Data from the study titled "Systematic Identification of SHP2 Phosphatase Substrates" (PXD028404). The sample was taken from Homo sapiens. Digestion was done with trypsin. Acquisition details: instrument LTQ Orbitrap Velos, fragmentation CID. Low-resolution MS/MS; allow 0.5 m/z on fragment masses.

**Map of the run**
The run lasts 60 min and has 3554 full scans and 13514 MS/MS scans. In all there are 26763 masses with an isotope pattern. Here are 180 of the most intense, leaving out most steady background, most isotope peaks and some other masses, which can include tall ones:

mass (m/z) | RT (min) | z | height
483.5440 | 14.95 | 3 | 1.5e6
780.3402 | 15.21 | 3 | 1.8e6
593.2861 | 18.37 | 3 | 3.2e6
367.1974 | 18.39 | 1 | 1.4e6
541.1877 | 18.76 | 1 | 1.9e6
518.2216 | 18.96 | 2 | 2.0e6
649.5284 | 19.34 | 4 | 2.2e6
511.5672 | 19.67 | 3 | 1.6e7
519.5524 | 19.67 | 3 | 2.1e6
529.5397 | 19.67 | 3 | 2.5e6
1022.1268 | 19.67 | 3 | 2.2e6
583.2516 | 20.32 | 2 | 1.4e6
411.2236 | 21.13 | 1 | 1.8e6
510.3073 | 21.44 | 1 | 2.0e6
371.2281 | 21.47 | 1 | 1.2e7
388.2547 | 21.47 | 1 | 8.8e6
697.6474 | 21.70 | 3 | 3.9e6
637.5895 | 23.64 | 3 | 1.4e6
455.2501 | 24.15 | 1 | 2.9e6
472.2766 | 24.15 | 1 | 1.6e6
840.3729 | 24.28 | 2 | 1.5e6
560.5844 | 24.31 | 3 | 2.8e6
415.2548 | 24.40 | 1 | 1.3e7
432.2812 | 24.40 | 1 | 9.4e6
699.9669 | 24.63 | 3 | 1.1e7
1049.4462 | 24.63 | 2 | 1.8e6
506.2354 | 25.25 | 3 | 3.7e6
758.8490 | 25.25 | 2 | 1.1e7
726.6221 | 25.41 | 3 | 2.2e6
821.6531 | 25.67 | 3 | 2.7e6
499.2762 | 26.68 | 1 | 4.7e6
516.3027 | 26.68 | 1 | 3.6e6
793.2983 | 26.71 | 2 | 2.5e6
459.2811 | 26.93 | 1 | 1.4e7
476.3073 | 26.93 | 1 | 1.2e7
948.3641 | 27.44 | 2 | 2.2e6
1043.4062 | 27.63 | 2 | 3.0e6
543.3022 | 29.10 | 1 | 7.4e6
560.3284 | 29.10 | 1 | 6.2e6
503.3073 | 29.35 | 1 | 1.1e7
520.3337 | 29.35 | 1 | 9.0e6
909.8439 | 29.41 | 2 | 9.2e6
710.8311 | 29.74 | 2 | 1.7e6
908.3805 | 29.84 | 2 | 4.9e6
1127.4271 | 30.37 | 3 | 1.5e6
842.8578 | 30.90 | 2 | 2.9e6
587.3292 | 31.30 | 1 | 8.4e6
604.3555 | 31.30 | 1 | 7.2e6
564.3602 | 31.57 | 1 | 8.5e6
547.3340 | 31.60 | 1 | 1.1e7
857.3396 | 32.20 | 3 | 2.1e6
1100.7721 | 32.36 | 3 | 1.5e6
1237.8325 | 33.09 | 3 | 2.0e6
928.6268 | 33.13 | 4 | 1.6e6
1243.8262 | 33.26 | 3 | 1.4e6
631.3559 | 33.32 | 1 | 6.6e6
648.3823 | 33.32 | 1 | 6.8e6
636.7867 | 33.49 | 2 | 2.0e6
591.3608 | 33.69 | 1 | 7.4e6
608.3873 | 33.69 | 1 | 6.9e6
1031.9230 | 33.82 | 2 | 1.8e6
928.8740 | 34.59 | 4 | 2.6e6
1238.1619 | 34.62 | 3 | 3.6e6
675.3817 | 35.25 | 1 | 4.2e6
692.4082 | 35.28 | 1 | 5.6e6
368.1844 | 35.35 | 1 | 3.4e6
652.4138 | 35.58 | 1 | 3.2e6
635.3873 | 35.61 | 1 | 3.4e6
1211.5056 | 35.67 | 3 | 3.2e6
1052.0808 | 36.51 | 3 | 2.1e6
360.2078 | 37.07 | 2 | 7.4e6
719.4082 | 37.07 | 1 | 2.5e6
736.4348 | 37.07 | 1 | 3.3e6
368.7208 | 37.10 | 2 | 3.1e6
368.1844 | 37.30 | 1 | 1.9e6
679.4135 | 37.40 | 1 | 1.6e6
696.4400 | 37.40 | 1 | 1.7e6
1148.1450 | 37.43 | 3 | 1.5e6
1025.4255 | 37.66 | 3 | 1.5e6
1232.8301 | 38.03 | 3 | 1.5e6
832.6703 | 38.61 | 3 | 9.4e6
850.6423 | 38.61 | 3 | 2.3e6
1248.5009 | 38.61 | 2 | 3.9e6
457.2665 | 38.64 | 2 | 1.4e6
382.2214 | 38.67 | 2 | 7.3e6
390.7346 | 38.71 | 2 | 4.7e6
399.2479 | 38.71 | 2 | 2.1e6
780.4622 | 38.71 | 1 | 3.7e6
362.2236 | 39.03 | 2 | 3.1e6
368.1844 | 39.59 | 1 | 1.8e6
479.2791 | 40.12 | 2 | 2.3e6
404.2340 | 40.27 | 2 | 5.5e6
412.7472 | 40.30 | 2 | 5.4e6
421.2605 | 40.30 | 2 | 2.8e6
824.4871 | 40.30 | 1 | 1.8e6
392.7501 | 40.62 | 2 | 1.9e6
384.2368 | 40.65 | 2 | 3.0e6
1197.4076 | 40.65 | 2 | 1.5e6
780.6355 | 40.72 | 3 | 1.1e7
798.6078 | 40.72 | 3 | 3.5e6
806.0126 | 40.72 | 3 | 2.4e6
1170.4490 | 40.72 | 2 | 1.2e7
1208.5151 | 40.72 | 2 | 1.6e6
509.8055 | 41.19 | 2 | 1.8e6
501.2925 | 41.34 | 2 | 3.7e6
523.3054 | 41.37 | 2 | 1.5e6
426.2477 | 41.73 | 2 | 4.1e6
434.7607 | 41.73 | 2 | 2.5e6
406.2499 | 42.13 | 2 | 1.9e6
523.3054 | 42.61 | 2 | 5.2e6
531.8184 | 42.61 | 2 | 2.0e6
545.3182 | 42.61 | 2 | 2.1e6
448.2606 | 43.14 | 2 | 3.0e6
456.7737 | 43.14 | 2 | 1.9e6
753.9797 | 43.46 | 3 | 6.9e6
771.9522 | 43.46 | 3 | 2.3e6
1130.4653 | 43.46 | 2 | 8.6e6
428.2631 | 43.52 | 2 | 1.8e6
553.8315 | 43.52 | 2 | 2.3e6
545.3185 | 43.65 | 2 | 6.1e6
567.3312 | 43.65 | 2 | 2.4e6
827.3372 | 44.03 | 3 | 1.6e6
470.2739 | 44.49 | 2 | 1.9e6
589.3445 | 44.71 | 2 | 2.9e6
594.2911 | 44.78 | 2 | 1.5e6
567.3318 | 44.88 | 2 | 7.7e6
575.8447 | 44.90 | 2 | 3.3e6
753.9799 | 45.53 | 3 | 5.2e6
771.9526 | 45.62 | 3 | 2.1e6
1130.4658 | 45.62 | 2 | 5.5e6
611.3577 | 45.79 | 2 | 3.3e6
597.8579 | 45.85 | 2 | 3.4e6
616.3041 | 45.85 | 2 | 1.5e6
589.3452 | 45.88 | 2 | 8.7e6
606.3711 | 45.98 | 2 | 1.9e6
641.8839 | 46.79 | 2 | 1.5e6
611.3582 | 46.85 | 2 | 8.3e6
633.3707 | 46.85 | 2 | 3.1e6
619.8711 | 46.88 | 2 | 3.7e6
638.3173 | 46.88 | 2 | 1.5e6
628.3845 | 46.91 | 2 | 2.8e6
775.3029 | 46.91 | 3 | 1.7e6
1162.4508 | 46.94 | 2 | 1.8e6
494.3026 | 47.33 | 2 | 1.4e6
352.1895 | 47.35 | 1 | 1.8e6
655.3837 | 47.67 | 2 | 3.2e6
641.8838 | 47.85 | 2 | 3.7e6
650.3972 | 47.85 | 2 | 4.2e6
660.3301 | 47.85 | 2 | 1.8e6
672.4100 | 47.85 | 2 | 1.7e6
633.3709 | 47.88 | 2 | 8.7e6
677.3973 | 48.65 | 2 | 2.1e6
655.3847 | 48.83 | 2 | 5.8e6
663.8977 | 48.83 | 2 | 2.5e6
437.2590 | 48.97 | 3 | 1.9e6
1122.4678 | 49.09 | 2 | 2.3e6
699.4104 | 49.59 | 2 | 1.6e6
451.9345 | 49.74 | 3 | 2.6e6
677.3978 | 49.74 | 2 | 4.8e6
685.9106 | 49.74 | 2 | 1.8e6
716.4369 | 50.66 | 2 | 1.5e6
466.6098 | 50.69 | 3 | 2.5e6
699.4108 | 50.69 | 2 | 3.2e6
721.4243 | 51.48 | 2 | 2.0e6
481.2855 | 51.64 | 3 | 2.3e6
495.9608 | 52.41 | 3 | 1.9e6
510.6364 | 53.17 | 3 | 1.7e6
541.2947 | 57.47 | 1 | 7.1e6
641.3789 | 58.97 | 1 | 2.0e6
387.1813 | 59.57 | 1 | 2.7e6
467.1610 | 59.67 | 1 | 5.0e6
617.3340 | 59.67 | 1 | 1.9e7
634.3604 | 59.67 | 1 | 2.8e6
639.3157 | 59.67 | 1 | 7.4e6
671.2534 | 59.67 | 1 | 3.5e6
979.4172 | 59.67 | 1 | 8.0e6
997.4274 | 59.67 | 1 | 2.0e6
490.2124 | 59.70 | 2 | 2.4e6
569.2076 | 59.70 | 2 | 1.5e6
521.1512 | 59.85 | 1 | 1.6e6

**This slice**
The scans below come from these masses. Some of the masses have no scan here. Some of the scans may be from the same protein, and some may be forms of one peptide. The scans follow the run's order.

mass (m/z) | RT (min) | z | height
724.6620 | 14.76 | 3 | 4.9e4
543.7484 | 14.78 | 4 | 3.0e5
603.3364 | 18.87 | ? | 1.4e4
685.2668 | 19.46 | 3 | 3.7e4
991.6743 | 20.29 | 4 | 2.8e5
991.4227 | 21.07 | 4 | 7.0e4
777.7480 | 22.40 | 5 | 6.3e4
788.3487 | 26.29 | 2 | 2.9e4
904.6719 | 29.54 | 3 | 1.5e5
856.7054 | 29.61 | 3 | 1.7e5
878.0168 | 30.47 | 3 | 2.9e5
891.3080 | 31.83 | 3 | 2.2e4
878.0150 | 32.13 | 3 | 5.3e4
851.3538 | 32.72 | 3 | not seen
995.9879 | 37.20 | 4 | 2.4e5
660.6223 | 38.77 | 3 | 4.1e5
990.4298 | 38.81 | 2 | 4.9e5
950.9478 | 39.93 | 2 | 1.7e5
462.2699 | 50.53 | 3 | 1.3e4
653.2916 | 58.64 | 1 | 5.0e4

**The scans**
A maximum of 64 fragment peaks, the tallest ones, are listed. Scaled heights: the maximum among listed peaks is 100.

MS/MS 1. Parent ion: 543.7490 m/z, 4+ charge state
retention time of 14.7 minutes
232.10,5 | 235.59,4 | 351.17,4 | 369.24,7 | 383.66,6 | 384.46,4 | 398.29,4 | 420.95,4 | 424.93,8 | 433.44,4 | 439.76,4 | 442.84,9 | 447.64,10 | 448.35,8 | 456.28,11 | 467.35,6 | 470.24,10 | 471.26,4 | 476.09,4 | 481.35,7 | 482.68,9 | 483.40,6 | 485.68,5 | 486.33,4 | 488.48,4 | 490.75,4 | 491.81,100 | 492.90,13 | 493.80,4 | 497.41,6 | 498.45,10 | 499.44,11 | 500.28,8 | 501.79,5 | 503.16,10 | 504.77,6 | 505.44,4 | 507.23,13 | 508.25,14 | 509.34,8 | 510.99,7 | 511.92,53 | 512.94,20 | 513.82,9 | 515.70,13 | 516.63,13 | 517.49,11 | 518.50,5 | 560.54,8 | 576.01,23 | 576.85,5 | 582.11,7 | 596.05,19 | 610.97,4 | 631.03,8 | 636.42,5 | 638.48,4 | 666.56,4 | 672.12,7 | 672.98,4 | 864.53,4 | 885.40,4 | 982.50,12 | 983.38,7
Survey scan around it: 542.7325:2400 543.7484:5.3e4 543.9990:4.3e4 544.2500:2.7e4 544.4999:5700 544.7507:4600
Putative IDs:
1) ASALRHEEQPAPGY(+79.97)DTHGR (high, 99%)
Protein: Tight junction protein 1 (TJP1, Q07157)
Identified fragments: 232.10: y2, 369.24: y3, 885.40: y7, 982.50: y8, 491.81: y8(2+), 576.01: y10(2+), 499.44: b5, 636.42: b6, 511.92: b9(2+), 560.54: b10(2+), 596.05: b11(2+), 631.03: y11-18(2+), 481.35: b5-18, 470.24: y4 or y12(3+), 983.38: y8+i

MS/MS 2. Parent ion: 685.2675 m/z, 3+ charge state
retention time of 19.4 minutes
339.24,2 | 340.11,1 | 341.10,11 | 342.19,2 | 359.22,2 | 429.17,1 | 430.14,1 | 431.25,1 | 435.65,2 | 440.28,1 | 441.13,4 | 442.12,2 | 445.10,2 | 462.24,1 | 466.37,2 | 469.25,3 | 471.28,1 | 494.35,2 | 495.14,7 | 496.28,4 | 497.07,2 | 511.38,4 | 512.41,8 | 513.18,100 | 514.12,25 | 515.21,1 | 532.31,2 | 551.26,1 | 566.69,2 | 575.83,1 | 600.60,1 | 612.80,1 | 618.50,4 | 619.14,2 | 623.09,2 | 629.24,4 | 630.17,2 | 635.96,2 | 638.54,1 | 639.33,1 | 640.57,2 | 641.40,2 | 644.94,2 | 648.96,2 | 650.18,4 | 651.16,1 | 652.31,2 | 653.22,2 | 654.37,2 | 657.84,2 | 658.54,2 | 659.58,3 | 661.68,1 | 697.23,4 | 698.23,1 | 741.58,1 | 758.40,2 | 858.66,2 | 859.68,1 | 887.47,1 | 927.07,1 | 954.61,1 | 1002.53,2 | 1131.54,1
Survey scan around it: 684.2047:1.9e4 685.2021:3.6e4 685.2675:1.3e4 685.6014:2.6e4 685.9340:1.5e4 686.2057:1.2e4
Putative IDs:
1) SNHY(+79.97)DPEEDEEYYRK (fairly high, 90%)
Protein: Tight junction protein 1 (TJP1, Q07157)
Identified fragments: 466.37: y3, 629.24: y4, 758.40: y5, 1002.53: y7, 618.50: y13(3+), 697.23: b5, 698.23: b5+i

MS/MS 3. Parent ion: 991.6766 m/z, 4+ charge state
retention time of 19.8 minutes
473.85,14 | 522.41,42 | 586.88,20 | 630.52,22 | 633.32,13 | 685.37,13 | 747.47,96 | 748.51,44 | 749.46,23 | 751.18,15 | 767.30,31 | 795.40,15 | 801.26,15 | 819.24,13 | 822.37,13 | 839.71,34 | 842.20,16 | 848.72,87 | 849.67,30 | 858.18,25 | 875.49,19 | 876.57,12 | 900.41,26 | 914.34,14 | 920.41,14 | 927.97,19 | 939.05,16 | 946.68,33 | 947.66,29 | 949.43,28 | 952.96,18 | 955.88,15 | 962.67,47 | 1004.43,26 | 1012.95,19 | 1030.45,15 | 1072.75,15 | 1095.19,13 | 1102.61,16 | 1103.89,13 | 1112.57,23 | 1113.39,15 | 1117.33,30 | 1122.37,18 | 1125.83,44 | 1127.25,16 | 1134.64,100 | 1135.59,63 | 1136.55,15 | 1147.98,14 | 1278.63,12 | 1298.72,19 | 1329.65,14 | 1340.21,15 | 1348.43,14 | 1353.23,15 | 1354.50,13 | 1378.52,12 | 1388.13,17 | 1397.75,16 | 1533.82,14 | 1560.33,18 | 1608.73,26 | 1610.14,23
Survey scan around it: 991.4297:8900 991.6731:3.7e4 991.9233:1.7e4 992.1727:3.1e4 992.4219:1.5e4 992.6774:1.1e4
Putative IDs:
1) SSEPVREDSSGM(+15.99)HHENQTY(+79.97)PPY(+79.97)SPQAQPQPIHR selected as M+1 (low, 55%)
2) SSEPVREDSSGM(+15.99)HHENQTY(+79.97)PPYS(+79.97)PQAQPQPIHR selected as M+1 (very low, 15%)
3) SSEPVREDSSGM(+15.99)HHENQTY(+79.97)PPY(+79.97)SPQ(+0.98)AQPQPIHR (very low, 5%)
4) another sequence or form (very low, 25%)
Protein: Tight junction protein 1 (TJP1, Q07157), if the peptide is right
Identified fragments (top candidate): 522.41: y4, 747.47: y6, 875.49: y7, 946.68: y8, 473.85: y8(2+), 848.72: y14(2+), 900.41: b8, 1278.63: b12, 962.67: b17(2+), 1012.95: b18(2+), 1134.64: b19(2+), 1353.23: b22(2+), 1030.45: b26(3+), 1608.73: b27(2+), 1147.98: b29(3+), 633.32: y5-17, 748.51: y6+i, 876.57: y7+i

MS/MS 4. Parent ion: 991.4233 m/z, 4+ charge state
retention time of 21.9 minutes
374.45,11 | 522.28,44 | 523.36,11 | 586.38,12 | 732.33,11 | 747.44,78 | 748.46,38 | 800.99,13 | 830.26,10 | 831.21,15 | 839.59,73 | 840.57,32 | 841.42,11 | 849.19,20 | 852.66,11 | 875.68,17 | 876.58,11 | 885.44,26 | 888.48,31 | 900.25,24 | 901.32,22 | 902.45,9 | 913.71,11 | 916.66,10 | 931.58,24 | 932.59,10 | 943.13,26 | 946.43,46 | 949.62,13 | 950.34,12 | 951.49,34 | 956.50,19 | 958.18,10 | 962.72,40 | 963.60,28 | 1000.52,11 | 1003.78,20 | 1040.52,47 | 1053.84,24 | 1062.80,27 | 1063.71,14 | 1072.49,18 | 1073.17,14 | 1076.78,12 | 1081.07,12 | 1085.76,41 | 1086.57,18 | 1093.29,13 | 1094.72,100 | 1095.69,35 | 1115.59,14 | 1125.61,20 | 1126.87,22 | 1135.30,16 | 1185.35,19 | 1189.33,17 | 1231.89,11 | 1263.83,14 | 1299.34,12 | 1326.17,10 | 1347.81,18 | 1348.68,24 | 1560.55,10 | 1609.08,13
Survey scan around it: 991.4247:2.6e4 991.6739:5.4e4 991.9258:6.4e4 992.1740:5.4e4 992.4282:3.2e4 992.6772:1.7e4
Putative IDs:
1) SSEPVREDSSGM(+15.99)HHENQTYPPY(+79.97)S(+79.97)PQAQPQPIHR (medium, 75%)
2) another sequence or form (very low, 25%)
Protein: Tight junction protein 1 (TJP1, Q07157), if the peptide is right
Identified fragments: 522.28: y4, 747.44: y6, 374.45: y6(2+), 946.43: y8, 586.38: y10(2+), 888.48: y14(2+), 900.25: b8, 962.72: b17(2+), 1094.72: b19(2+), 1609.08: b27(2+), 1347.81: b23-98(2+), 839.59: y14-98(2+) or y13(2+), 875.68: y7 or b22(3+), 1263.83: y31(3+) or b32(3+), 523.36: y4+i, 748.46: y6+i

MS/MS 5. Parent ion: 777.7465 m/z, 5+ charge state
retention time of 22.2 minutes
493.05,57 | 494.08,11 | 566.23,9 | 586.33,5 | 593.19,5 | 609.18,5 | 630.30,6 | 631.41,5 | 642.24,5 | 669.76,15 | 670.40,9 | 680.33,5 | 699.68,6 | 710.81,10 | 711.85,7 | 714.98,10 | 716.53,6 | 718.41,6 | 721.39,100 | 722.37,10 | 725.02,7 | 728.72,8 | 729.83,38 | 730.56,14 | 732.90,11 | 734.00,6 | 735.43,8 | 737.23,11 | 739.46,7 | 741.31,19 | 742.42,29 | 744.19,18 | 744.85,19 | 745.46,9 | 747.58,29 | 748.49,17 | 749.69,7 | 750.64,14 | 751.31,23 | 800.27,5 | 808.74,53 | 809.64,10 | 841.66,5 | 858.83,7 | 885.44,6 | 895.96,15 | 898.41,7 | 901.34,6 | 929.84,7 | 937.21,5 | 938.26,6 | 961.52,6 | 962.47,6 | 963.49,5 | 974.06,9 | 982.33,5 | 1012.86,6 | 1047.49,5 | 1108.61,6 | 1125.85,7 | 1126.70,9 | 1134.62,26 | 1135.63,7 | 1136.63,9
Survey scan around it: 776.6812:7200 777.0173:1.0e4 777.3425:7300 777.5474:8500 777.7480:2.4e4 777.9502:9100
Putative IDs:
1) SSEPVREDSSGM(+15.99)HHENQTY(+79.97)PPYSPQAQPQPIHR selected as M+2 (medium, 70%)
2) SSEPVREDSSGM(+15.99)HHENQTYPPYS(+79.97)PQAQPQPIHR selected as M+2 (very low, 10%)
3) SSEPVREDSSGM(+15.99)HHENQTYPPY(+79.97)SPQAQPQPIHR selected as M+2 (very low, 5%)
4) another sequence or form (very low, 15%)
The fragments leave the site open.
Protein: Tight junction protein 1 (TJP1, Q07157)
Identified fragments (top candidate): 747.58: y6, 808.74: y14(2+), 566.23: b11(2+), 898.41: b16(2+), 1134.62: b19(2+), 748.49: y6+i

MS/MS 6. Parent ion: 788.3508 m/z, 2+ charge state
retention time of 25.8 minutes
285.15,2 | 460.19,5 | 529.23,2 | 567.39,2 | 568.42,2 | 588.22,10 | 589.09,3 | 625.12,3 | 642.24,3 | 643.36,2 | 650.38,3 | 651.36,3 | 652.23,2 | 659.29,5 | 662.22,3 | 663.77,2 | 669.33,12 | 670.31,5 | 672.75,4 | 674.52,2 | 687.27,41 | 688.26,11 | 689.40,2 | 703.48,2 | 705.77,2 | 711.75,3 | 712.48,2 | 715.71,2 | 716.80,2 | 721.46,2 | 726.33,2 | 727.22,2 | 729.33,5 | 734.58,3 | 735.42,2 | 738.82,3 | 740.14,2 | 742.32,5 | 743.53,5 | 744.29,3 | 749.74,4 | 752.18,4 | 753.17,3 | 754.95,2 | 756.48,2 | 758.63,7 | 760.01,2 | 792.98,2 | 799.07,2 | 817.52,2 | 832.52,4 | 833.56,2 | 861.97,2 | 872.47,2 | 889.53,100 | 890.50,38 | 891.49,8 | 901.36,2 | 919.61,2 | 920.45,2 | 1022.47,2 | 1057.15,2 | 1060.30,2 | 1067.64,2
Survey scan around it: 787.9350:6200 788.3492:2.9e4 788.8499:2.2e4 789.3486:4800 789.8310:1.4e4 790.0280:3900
Putative IDs:
1) S(+79.97)YEQVPPQGFTSR (low, 55%)
2) SY(+79.97)EQVPPQGFTSR (very low, 30%)
The fragments leave the site open.
Protein: Tight junction protein 1 (TJP1, Q07157)
Identified fragments (top candidate): 889.53: y8, 460.19: b3, 588.22: b4, 687.27: b5, 669.33: b5-18, 659.29: a5, 589.09: b4+i, 688.26: b5+i, 890.50: y8+i

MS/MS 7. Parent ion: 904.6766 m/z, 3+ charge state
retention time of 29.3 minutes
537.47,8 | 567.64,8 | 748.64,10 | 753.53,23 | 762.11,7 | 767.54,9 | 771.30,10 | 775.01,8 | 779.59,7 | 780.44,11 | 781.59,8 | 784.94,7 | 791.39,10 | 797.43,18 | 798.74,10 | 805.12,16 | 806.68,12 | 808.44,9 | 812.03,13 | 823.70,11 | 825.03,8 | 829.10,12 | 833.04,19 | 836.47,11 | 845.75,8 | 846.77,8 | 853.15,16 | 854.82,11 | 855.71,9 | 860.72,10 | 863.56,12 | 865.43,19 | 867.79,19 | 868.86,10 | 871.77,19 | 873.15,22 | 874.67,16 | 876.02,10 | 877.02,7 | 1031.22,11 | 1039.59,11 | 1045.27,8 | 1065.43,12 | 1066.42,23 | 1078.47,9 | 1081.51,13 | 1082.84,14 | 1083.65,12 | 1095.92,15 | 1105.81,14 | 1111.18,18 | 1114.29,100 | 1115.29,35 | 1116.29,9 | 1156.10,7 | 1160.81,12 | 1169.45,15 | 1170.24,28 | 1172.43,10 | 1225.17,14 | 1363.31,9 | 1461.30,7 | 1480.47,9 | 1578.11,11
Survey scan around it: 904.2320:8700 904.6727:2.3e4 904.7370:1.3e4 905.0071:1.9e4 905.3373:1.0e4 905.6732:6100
Putative IDs: no peptide assigned

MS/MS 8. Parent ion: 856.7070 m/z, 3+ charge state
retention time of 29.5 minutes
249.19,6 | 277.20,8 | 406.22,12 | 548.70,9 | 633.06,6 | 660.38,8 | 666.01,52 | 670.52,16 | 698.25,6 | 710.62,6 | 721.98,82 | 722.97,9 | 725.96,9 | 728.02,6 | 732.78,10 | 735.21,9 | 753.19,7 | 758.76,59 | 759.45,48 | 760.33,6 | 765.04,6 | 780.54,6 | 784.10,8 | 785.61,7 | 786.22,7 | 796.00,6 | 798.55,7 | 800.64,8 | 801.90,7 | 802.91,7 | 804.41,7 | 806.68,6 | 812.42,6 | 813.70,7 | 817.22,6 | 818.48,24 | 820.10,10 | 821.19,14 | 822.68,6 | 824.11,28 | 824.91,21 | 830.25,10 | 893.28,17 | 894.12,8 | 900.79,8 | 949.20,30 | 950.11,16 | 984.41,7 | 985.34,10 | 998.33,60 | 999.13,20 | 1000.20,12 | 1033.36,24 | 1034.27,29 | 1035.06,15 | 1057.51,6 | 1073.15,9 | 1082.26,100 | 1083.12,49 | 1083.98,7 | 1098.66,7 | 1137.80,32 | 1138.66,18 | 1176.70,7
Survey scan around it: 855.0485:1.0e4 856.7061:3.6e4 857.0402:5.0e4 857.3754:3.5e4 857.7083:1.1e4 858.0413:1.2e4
Putative IDs:
1) FEEPAPLSY(+79.97)DSRPRY(+79.97)EQAPR (medium, 70%)
2) FEEPAPLS(+79.97)YDSRPRY(+79.97)EQAPR (very low, 15%)
3) FEEPAPLSY(+79.97)DS(+79.97)RPRYEQAPR (very low, 5%)
The fragments leave the site open.
Protein: Tight junction protein 1 (TJP1, Q07157)
Identified fragments (top candidate): 670.52: y10(2+), 893.28: y13(2+), 998.33: y15(2+), 666.01: y15(3+), 1033.36: y16(2+), 1082.26: y17(2+), 721.98: y17(3+), 277.20: b2, 406.22: b3, 785.61: b13(2+), 985.34: b15(2+), 1073.15: y17-18(2+), 249.19: a2

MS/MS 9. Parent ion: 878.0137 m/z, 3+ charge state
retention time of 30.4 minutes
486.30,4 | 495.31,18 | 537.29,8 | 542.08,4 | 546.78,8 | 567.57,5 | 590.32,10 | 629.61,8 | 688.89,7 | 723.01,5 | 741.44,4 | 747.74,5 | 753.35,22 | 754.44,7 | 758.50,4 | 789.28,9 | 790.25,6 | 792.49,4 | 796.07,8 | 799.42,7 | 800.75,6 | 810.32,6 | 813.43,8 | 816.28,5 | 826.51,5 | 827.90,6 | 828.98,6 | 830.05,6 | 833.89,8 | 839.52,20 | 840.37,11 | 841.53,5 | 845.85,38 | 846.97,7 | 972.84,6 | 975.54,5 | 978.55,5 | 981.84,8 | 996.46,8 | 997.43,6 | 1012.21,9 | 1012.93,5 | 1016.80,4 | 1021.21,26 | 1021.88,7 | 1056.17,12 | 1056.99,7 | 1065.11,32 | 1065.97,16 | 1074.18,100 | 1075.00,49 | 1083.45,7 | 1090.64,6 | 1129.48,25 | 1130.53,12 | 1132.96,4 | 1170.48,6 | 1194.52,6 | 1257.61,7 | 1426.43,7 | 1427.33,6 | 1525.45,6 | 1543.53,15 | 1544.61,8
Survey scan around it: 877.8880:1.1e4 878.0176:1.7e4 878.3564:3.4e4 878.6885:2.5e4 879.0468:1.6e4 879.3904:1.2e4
Putative IDs:
1) DLEQPTYRY(+79.97)ESSSY(+79.97)TDQFSR (low, 45%)
2) DLEQPTY(+79.97)RYESSSY(+79.97)TDQFSR (low, 40%)
3) another sequence or form (very low, 15%)
The fragments leave the site open.
Protein: Tight junction protein 1 (TJP1, Q07157)
Identified fragments (top candidate): 537.29: y4, 753.35: y6, 996.46: y7, 1083.45: y8, 1170.48: y9, 1257.61: y10, 1074.18: y16(2+), 486.30: b4, 1065.11: y16-18(2+), 796.07: y18-18(3+), 754.44: y6+i, 997.43: y7+i

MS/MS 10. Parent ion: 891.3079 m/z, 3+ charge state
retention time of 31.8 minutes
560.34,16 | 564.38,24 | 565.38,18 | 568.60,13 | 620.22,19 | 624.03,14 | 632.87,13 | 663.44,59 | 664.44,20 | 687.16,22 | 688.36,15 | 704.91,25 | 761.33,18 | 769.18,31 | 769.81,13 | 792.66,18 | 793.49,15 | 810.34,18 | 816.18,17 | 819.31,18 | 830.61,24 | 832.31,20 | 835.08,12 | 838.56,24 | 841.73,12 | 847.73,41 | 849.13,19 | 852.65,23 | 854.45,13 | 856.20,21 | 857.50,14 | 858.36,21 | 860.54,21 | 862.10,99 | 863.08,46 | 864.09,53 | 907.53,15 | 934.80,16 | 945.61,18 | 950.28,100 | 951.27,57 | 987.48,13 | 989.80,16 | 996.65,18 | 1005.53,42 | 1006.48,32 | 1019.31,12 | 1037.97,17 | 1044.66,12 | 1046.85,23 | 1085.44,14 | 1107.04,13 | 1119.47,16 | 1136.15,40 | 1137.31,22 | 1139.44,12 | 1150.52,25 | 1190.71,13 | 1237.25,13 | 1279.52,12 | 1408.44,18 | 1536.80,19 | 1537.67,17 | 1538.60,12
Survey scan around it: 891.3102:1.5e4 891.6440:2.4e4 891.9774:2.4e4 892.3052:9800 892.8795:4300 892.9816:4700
Putative IDs:
1) YEDRVPM(+15.99)Y(+79.97)EEQWSY(+79.97)Y(+79.97)DDK (medium, 75%)
2) Y(+79.97)EDRVPM(+15.99)YEEQWSY(+79.97)Y(+79.97)DDK (very low, 15%)
The fragments leave the site open.
Protein: Tight junction protein 1 (TJP1, Q07157)
Identified fragments (top candidate): 620.22: y4, 950.28: y6, 1136.15: y7, 632.87: y8(2+), 1005.53: y13(2+), 1190.71: y16(2+), 564.38: b4, 663.44: b5, 907.53: b7, 1150.52: b8, 1279.52: b9, 1408.44: b10, 704.91: b10(2+), 1536.80: b11, 769.18: b11(2+), 862.10: b12(2+), 1139.44: b15-18(2+), 664.44: b5+i, 951.27: y6+i, 1137.31: y7+i, 1537.67: b11+i

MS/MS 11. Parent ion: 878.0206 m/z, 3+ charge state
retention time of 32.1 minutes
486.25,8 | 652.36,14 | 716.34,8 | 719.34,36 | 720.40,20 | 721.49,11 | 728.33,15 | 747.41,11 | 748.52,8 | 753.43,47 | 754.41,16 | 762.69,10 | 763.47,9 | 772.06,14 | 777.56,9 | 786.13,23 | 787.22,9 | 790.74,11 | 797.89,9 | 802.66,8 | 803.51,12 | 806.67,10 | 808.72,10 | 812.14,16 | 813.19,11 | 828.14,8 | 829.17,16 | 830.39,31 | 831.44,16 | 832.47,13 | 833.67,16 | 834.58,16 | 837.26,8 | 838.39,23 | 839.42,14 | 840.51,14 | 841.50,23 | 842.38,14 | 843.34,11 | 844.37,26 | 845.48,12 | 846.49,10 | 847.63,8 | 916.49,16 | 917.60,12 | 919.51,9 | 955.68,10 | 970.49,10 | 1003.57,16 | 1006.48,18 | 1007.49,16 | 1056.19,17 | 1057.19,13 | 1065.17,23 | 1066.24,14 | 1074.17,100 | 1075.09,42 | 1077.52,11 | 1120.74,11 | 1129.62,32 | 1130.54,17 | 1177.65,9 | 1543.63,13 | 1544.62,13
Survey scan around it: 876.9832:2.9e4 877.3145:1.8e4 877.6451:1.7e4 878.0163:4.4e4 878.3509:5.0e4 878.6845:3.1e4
Putative IDs:
1) DLEQPTY(+79.97)RY(+79.97)ESSSYTDQFSR (low, 45%)
2) DLEQPT(+79.97)Y(+79.97)RYESSSYTDQFSR (very low, 10%)
3) DLEQPTYRY(+79.97)ES(+79.97)SSYTDQFSR (very low, 5%)
4) DLEQPTYRY(+79.97)ESS(+79.97)SYTDQFSR (very low, 5%)
5) another sequence or form (very low, 35%)
The fragments leave the site open.
Protein: Tight junction protein 1 (TJP1, Q07157), if the peptide is right
Identified fragments (top candidate): 652.36: y5, 753.43: y6, 916.49: y7, 1003.57: y8, 1177.65: y10, 1074.17: y16(2+), 716.34: y16(3+), 486.25: b4, 728.33: b10(2+), 772.06: b11(2+), 719.34: b10-18(2+), 754.41: y6+i

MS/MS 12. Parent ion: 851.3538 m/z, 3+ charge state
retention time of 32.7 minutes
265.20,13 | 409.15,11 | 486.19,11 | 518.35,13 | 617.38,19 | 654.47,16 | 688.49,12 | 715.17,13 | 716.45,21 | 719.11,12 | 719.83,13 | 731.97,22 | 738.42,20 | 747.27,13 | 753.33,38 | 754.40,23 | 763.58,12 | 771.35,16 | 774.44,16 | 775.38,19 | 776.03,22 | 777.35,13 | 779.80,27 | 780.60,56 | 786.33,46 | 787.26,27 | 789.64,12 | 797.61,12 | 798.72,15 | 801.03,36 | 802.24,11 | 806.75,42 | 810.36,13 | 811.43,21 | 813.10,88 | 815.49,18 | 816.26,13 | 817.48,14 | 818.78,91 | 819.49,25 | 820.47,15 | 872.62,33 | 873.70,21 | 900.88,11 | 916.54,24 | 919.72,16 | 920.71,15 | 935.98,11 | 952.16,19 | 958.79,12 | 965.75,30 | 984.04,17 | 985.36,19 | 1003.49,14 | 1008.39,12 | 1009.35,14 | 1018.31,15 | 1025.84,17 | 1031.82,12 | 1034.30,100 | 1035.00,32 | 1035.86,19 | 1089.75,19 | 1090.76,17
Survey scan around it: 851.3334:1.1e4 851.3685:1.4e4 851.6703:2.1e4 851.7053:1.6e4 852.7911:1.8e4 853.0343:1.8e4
Putative IDs:
1) DLEQPTY(+79.97)RYESSSYTDQFSR (medium, 75%)
2) DLEQPTYRY(+79.97)ESSSYTDQFSR (very low, 10%)
3) DLEQPT(+79.97)YRYESSSYTDQFSR (very low, 5%)
The fragments leave the site open.
Protein: Tight junction protein 1 (TJP1, Q07157)
Identified fragments (top candidate): 409.15: y3, 753.33: y6, 916.54: y7, 1003.49: y8, 1034.30: y16(2+), 486.19: b4, 688.49: b10(2+), 731.97: b11(2+), 818.78: b13(2+), 1008.39: b16(2+), 775.38: b12(2+) or y18(3+), 813.10: y19(3+) or y13(2+), 985.36: y15(2+) or y8-18, 754.40: y6+i

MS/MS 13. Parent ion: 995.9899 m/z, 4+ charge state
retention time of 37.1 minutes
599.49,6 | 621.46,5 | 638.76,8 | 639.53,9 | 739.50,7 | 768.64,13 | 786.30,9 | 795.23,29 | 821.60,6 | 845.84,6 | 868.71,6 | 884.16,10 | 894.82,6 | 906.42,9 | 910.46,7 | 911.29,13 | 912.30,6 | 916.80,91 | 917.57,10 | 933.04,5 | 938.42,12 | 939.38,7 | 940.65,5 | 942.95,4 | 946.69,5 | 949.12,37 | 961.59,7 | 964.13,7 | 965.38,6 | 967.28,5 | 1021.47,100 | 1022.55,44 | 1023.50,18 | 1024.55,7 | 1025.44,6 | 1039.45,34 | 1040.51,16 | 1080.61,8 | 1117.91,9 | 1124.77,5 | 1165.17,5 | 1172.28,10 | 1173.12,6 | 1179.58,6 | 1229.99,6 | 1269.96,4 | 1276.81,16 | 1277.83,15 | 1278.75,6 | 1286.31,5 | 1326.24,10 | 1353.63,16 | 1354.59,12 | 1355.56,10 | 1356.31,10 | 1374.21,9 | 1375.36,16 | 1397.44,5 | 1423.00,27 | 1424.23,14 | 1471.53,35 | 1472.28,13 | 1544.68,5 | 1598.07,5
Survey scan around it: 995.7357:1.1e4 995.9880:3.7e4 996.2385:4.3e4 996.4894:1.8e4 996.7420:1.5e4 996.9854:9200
Putative IDs:
1) RY(+79.97)EPIQATPPPPPLPSQY(+79.97)AQPSQPVTSASLHIHSK selected as M+1 (medium, 65%)
2) RY(+79.97)EPIQATPPPPPLPS(+79.97)QYAQPSQPVTSASLHIHSK selected as M+1 (very low, 15%)
3) RY(+79.97)EPIQATPPPPPLPSQYAQPS(+79.97)QPVTSASLHIHSK selected as M+1 (very low, 10%)
The fragments leave the site open.
Protein: Tight junction protein 1 (TJP1, Q07157)
Identified fragments (top candidate): 621.46: y5, 821.60: y7, 1080.61: y10, 1179.58: y11, 1276.81: y12, 795.23: y15(2+), 894.82: y17(2+), 1172.28: y21(2+), 884.16: y24(3+), 1374.21: y25(2+), 916.80: y25(3+), 1423.00: y26(2+), 949.12: y26(3+), 1471.53: y27(2+), 739.50: b5, 938.42: b7, 1039.45: b8, 1544.68: b27(2+), 961.59: y9-18, 1021.47: b8-18, 939.38: b7+i, 1022.55: b8-18+i, 1040.51: b8+i, 1277.83: y12+i

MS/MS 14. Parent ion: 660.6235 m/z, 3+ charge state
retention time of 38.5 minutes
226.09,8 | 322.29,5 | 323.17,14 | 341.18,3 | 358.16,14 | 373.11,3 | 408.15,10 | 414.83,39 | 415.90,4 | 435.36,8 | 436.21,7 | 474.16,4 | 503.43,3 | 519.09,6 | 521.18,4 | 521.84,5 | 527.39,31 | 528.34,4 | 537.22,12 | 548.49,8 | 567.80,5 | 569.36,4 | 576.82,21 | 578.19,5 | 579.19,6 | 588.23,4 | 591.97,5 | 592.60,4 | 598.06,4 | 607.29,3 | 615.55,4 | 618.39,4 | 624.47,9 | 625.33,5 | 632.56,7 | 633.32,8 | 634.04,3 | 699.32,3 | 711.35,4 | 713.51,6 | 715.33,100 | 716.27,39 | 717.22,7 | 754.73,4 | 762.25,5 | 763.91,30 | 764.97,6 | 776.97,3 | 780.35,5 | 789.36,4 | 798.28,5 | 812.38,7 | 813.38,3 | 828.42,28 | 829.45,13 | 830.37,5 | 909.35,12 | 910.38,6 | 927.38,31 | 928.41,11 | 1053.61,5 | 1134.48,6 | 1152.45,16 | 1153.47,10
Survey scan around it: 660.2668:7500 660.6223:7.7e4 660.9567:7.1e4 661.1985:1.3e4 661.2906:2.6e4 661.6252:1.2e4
Putative IDs:
1) EPNLTY(+79.97)EPQLPY(+79.97)VEK (fairly high, 85%)
2) EPNLT(+79.97)YEPQLPY(+79.97)VEK (very low, 15%)
The fragments leave the site open.
Protein: Tight junction protein 1 (TJP1, Q07157)
Identified fragments (top candidate): 618.39: y4, 715.33: y5, 828.42: y6, 414.83: y6(2+), 1053.61: y8, 527.39: y8(2+), 591.97: y9(2+), 713.51: y10(2+), 763.91: y11(2+), 341.18: b3, 798.28: b6, 927.38: b7, 1152.45: b9, 576.82: b9(2+), 633.32: b10(2+), 323.17: b3-18, 537.22: b5-18, 780.35: b6-18, 909.35: b7-18, 1134.48: b9-18, 624.47: b10-18(2+), 358.16: y5(2+) or y3-17, 716.27: y5+i, 829.45: y6+i, 928.41: b7+i, 1153.47: b9+i

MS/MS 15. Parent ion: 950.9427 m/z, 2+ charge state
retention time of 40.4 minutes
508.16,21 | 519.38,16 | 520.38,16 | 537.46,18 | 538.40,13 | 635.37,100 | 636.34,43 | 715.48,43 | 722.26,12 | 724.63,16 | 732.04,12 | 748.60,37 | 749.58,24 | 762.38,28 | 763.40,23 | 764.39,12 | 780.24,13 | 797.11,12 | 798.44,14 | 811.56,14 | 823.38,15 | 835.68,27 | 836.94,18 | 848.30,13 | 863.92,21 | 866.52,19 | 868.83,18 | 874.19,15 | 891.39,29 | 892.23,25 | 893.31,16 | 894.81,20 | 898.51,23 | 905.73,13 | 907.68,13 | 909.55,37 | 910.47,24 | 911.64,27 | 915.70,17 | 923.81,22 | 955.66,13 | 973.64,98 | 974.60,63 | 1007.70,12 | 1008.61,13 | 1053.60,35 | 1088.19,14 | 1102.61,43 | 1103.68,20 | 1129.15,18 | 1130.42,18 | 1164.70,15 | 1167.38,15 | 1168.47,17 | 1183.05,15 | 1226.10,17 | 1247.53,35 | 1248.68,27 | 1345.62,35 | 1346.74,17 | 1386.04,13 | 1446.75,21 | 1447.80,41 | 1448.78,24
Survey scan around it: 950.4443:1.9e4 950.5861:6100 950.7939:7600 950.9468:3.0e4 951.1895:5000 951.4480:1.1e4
Putative IDs:
1) EPNLTY(+79.97)EPQLPYVEK selected as M+1 (fairly high, 90%)
Protein: Tight junction protein 1 (TJP1, Q07157)
Identified fragments: 635.37: y5, 748.60: y6, 973.64: y8, 1102.61: y9, 1345.62: y10, 1446.75: y11, 798.44: b6, 1247.53: b10-18, 636.34: y5+i, 974.60: y8+i, 1103.68: y9+i, 1248.68: b10-18+i, 1346.74: y10+i

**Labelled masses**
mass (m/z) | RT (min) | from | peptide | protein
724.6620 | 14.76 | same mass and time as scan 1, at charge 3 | ASALRHEEQPAPGY(+79.97)DTHGR | TJP1
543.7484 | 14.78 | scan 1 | ASALRHEEQPAPGY(+79.97)DTHGR | TJP1
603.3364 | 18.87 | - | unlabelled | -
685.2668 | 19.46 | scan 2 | SNHY(+79.97)DPEEDEEYYRK | TJP1
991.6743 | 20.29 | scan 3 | SSEPVREDSSGM(+15.99)HHENQTY(+79.97)PPY(+79.97)SPQAQPQPIHR selected as M+1 (uncertain) | TJP1, if the peptide is right
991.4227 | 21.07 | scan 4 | SSEPVREDSSGM(+15.99)HHENQTYPPY(+79.97)S(+79.97)PQAQPQPIHR (uncertain) | TJP1, if the peptide is right
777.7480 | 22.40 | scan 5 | SSEPVREDSSGM(+15.99)HHENQTY(+79.97)PPYSPQAQPQPIHR selected as M+2 (site uncertain) | TJP1
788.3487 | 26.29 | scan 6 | S(+79.97)YEQVPPQGFTSR (site uncertain) | TJP1
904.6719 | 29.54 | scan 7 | unlabelled | -
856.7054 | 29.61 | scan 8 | FEEPAPLSY(+79.97)DSRPRY(+79.97)EQAPR (site uncertain) | TJP1
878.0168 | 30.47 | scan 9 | DLEQPTYRY(+79.97)ESSSY(+79.97)TDQFSR (site uncertain) | TJP1
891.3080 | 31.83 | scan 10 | YEDRVPM(+15.99)Y(+79.97)EEQWSY(+79.97)Y(+79.97)DDK (site uncertain) | TJP1
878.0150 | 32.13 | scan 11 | DLEQPTY(+79.97)RY(+79.97)ESSSYTDQFSR (only a guess) | TJP1, if the peptide is right
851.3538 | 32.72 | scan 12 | DLEQPTY(+79.97)RYESSSYTDQFSR (site uncertain) | TJP1
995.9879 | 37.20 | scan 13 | RY(+79.97)EPIQATPPPPPLPSQY(+79.97)AQPSQPVTSASLHIHSK selected as M+1 (site uncertain) | TJP1
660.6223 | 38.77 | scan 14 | EPNLTY(+79.97)EPQLPY(+79.97)VEK (site uncertain) | TJP1
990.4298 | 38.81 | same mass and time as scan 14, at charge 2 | EPNLTY(+79.97)EPQLPY(+79.97)VEK (site uncertain) | TJP1
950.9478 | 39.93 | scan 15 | EPNLTY(+79.97)EPQLPYVEK selected as M+1 | TJP1
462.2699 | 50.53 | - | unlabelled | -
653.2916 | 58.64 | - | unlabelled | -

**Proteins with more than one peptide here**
- Scans 1, 2, 5, 6, 8, 9, 10, 12, 13, 14 and 15: 9 peptides of Tight junction protein 1 (TJP1, Q07157). These scans cover residues 877-909, 1034-1048, 1053-1072, 1080-1097, 1132-1170, 1198-1210, 1343-1357 and 1418-1452 of its 1748 residues. Scans 3, 4 and 11 may belong here too.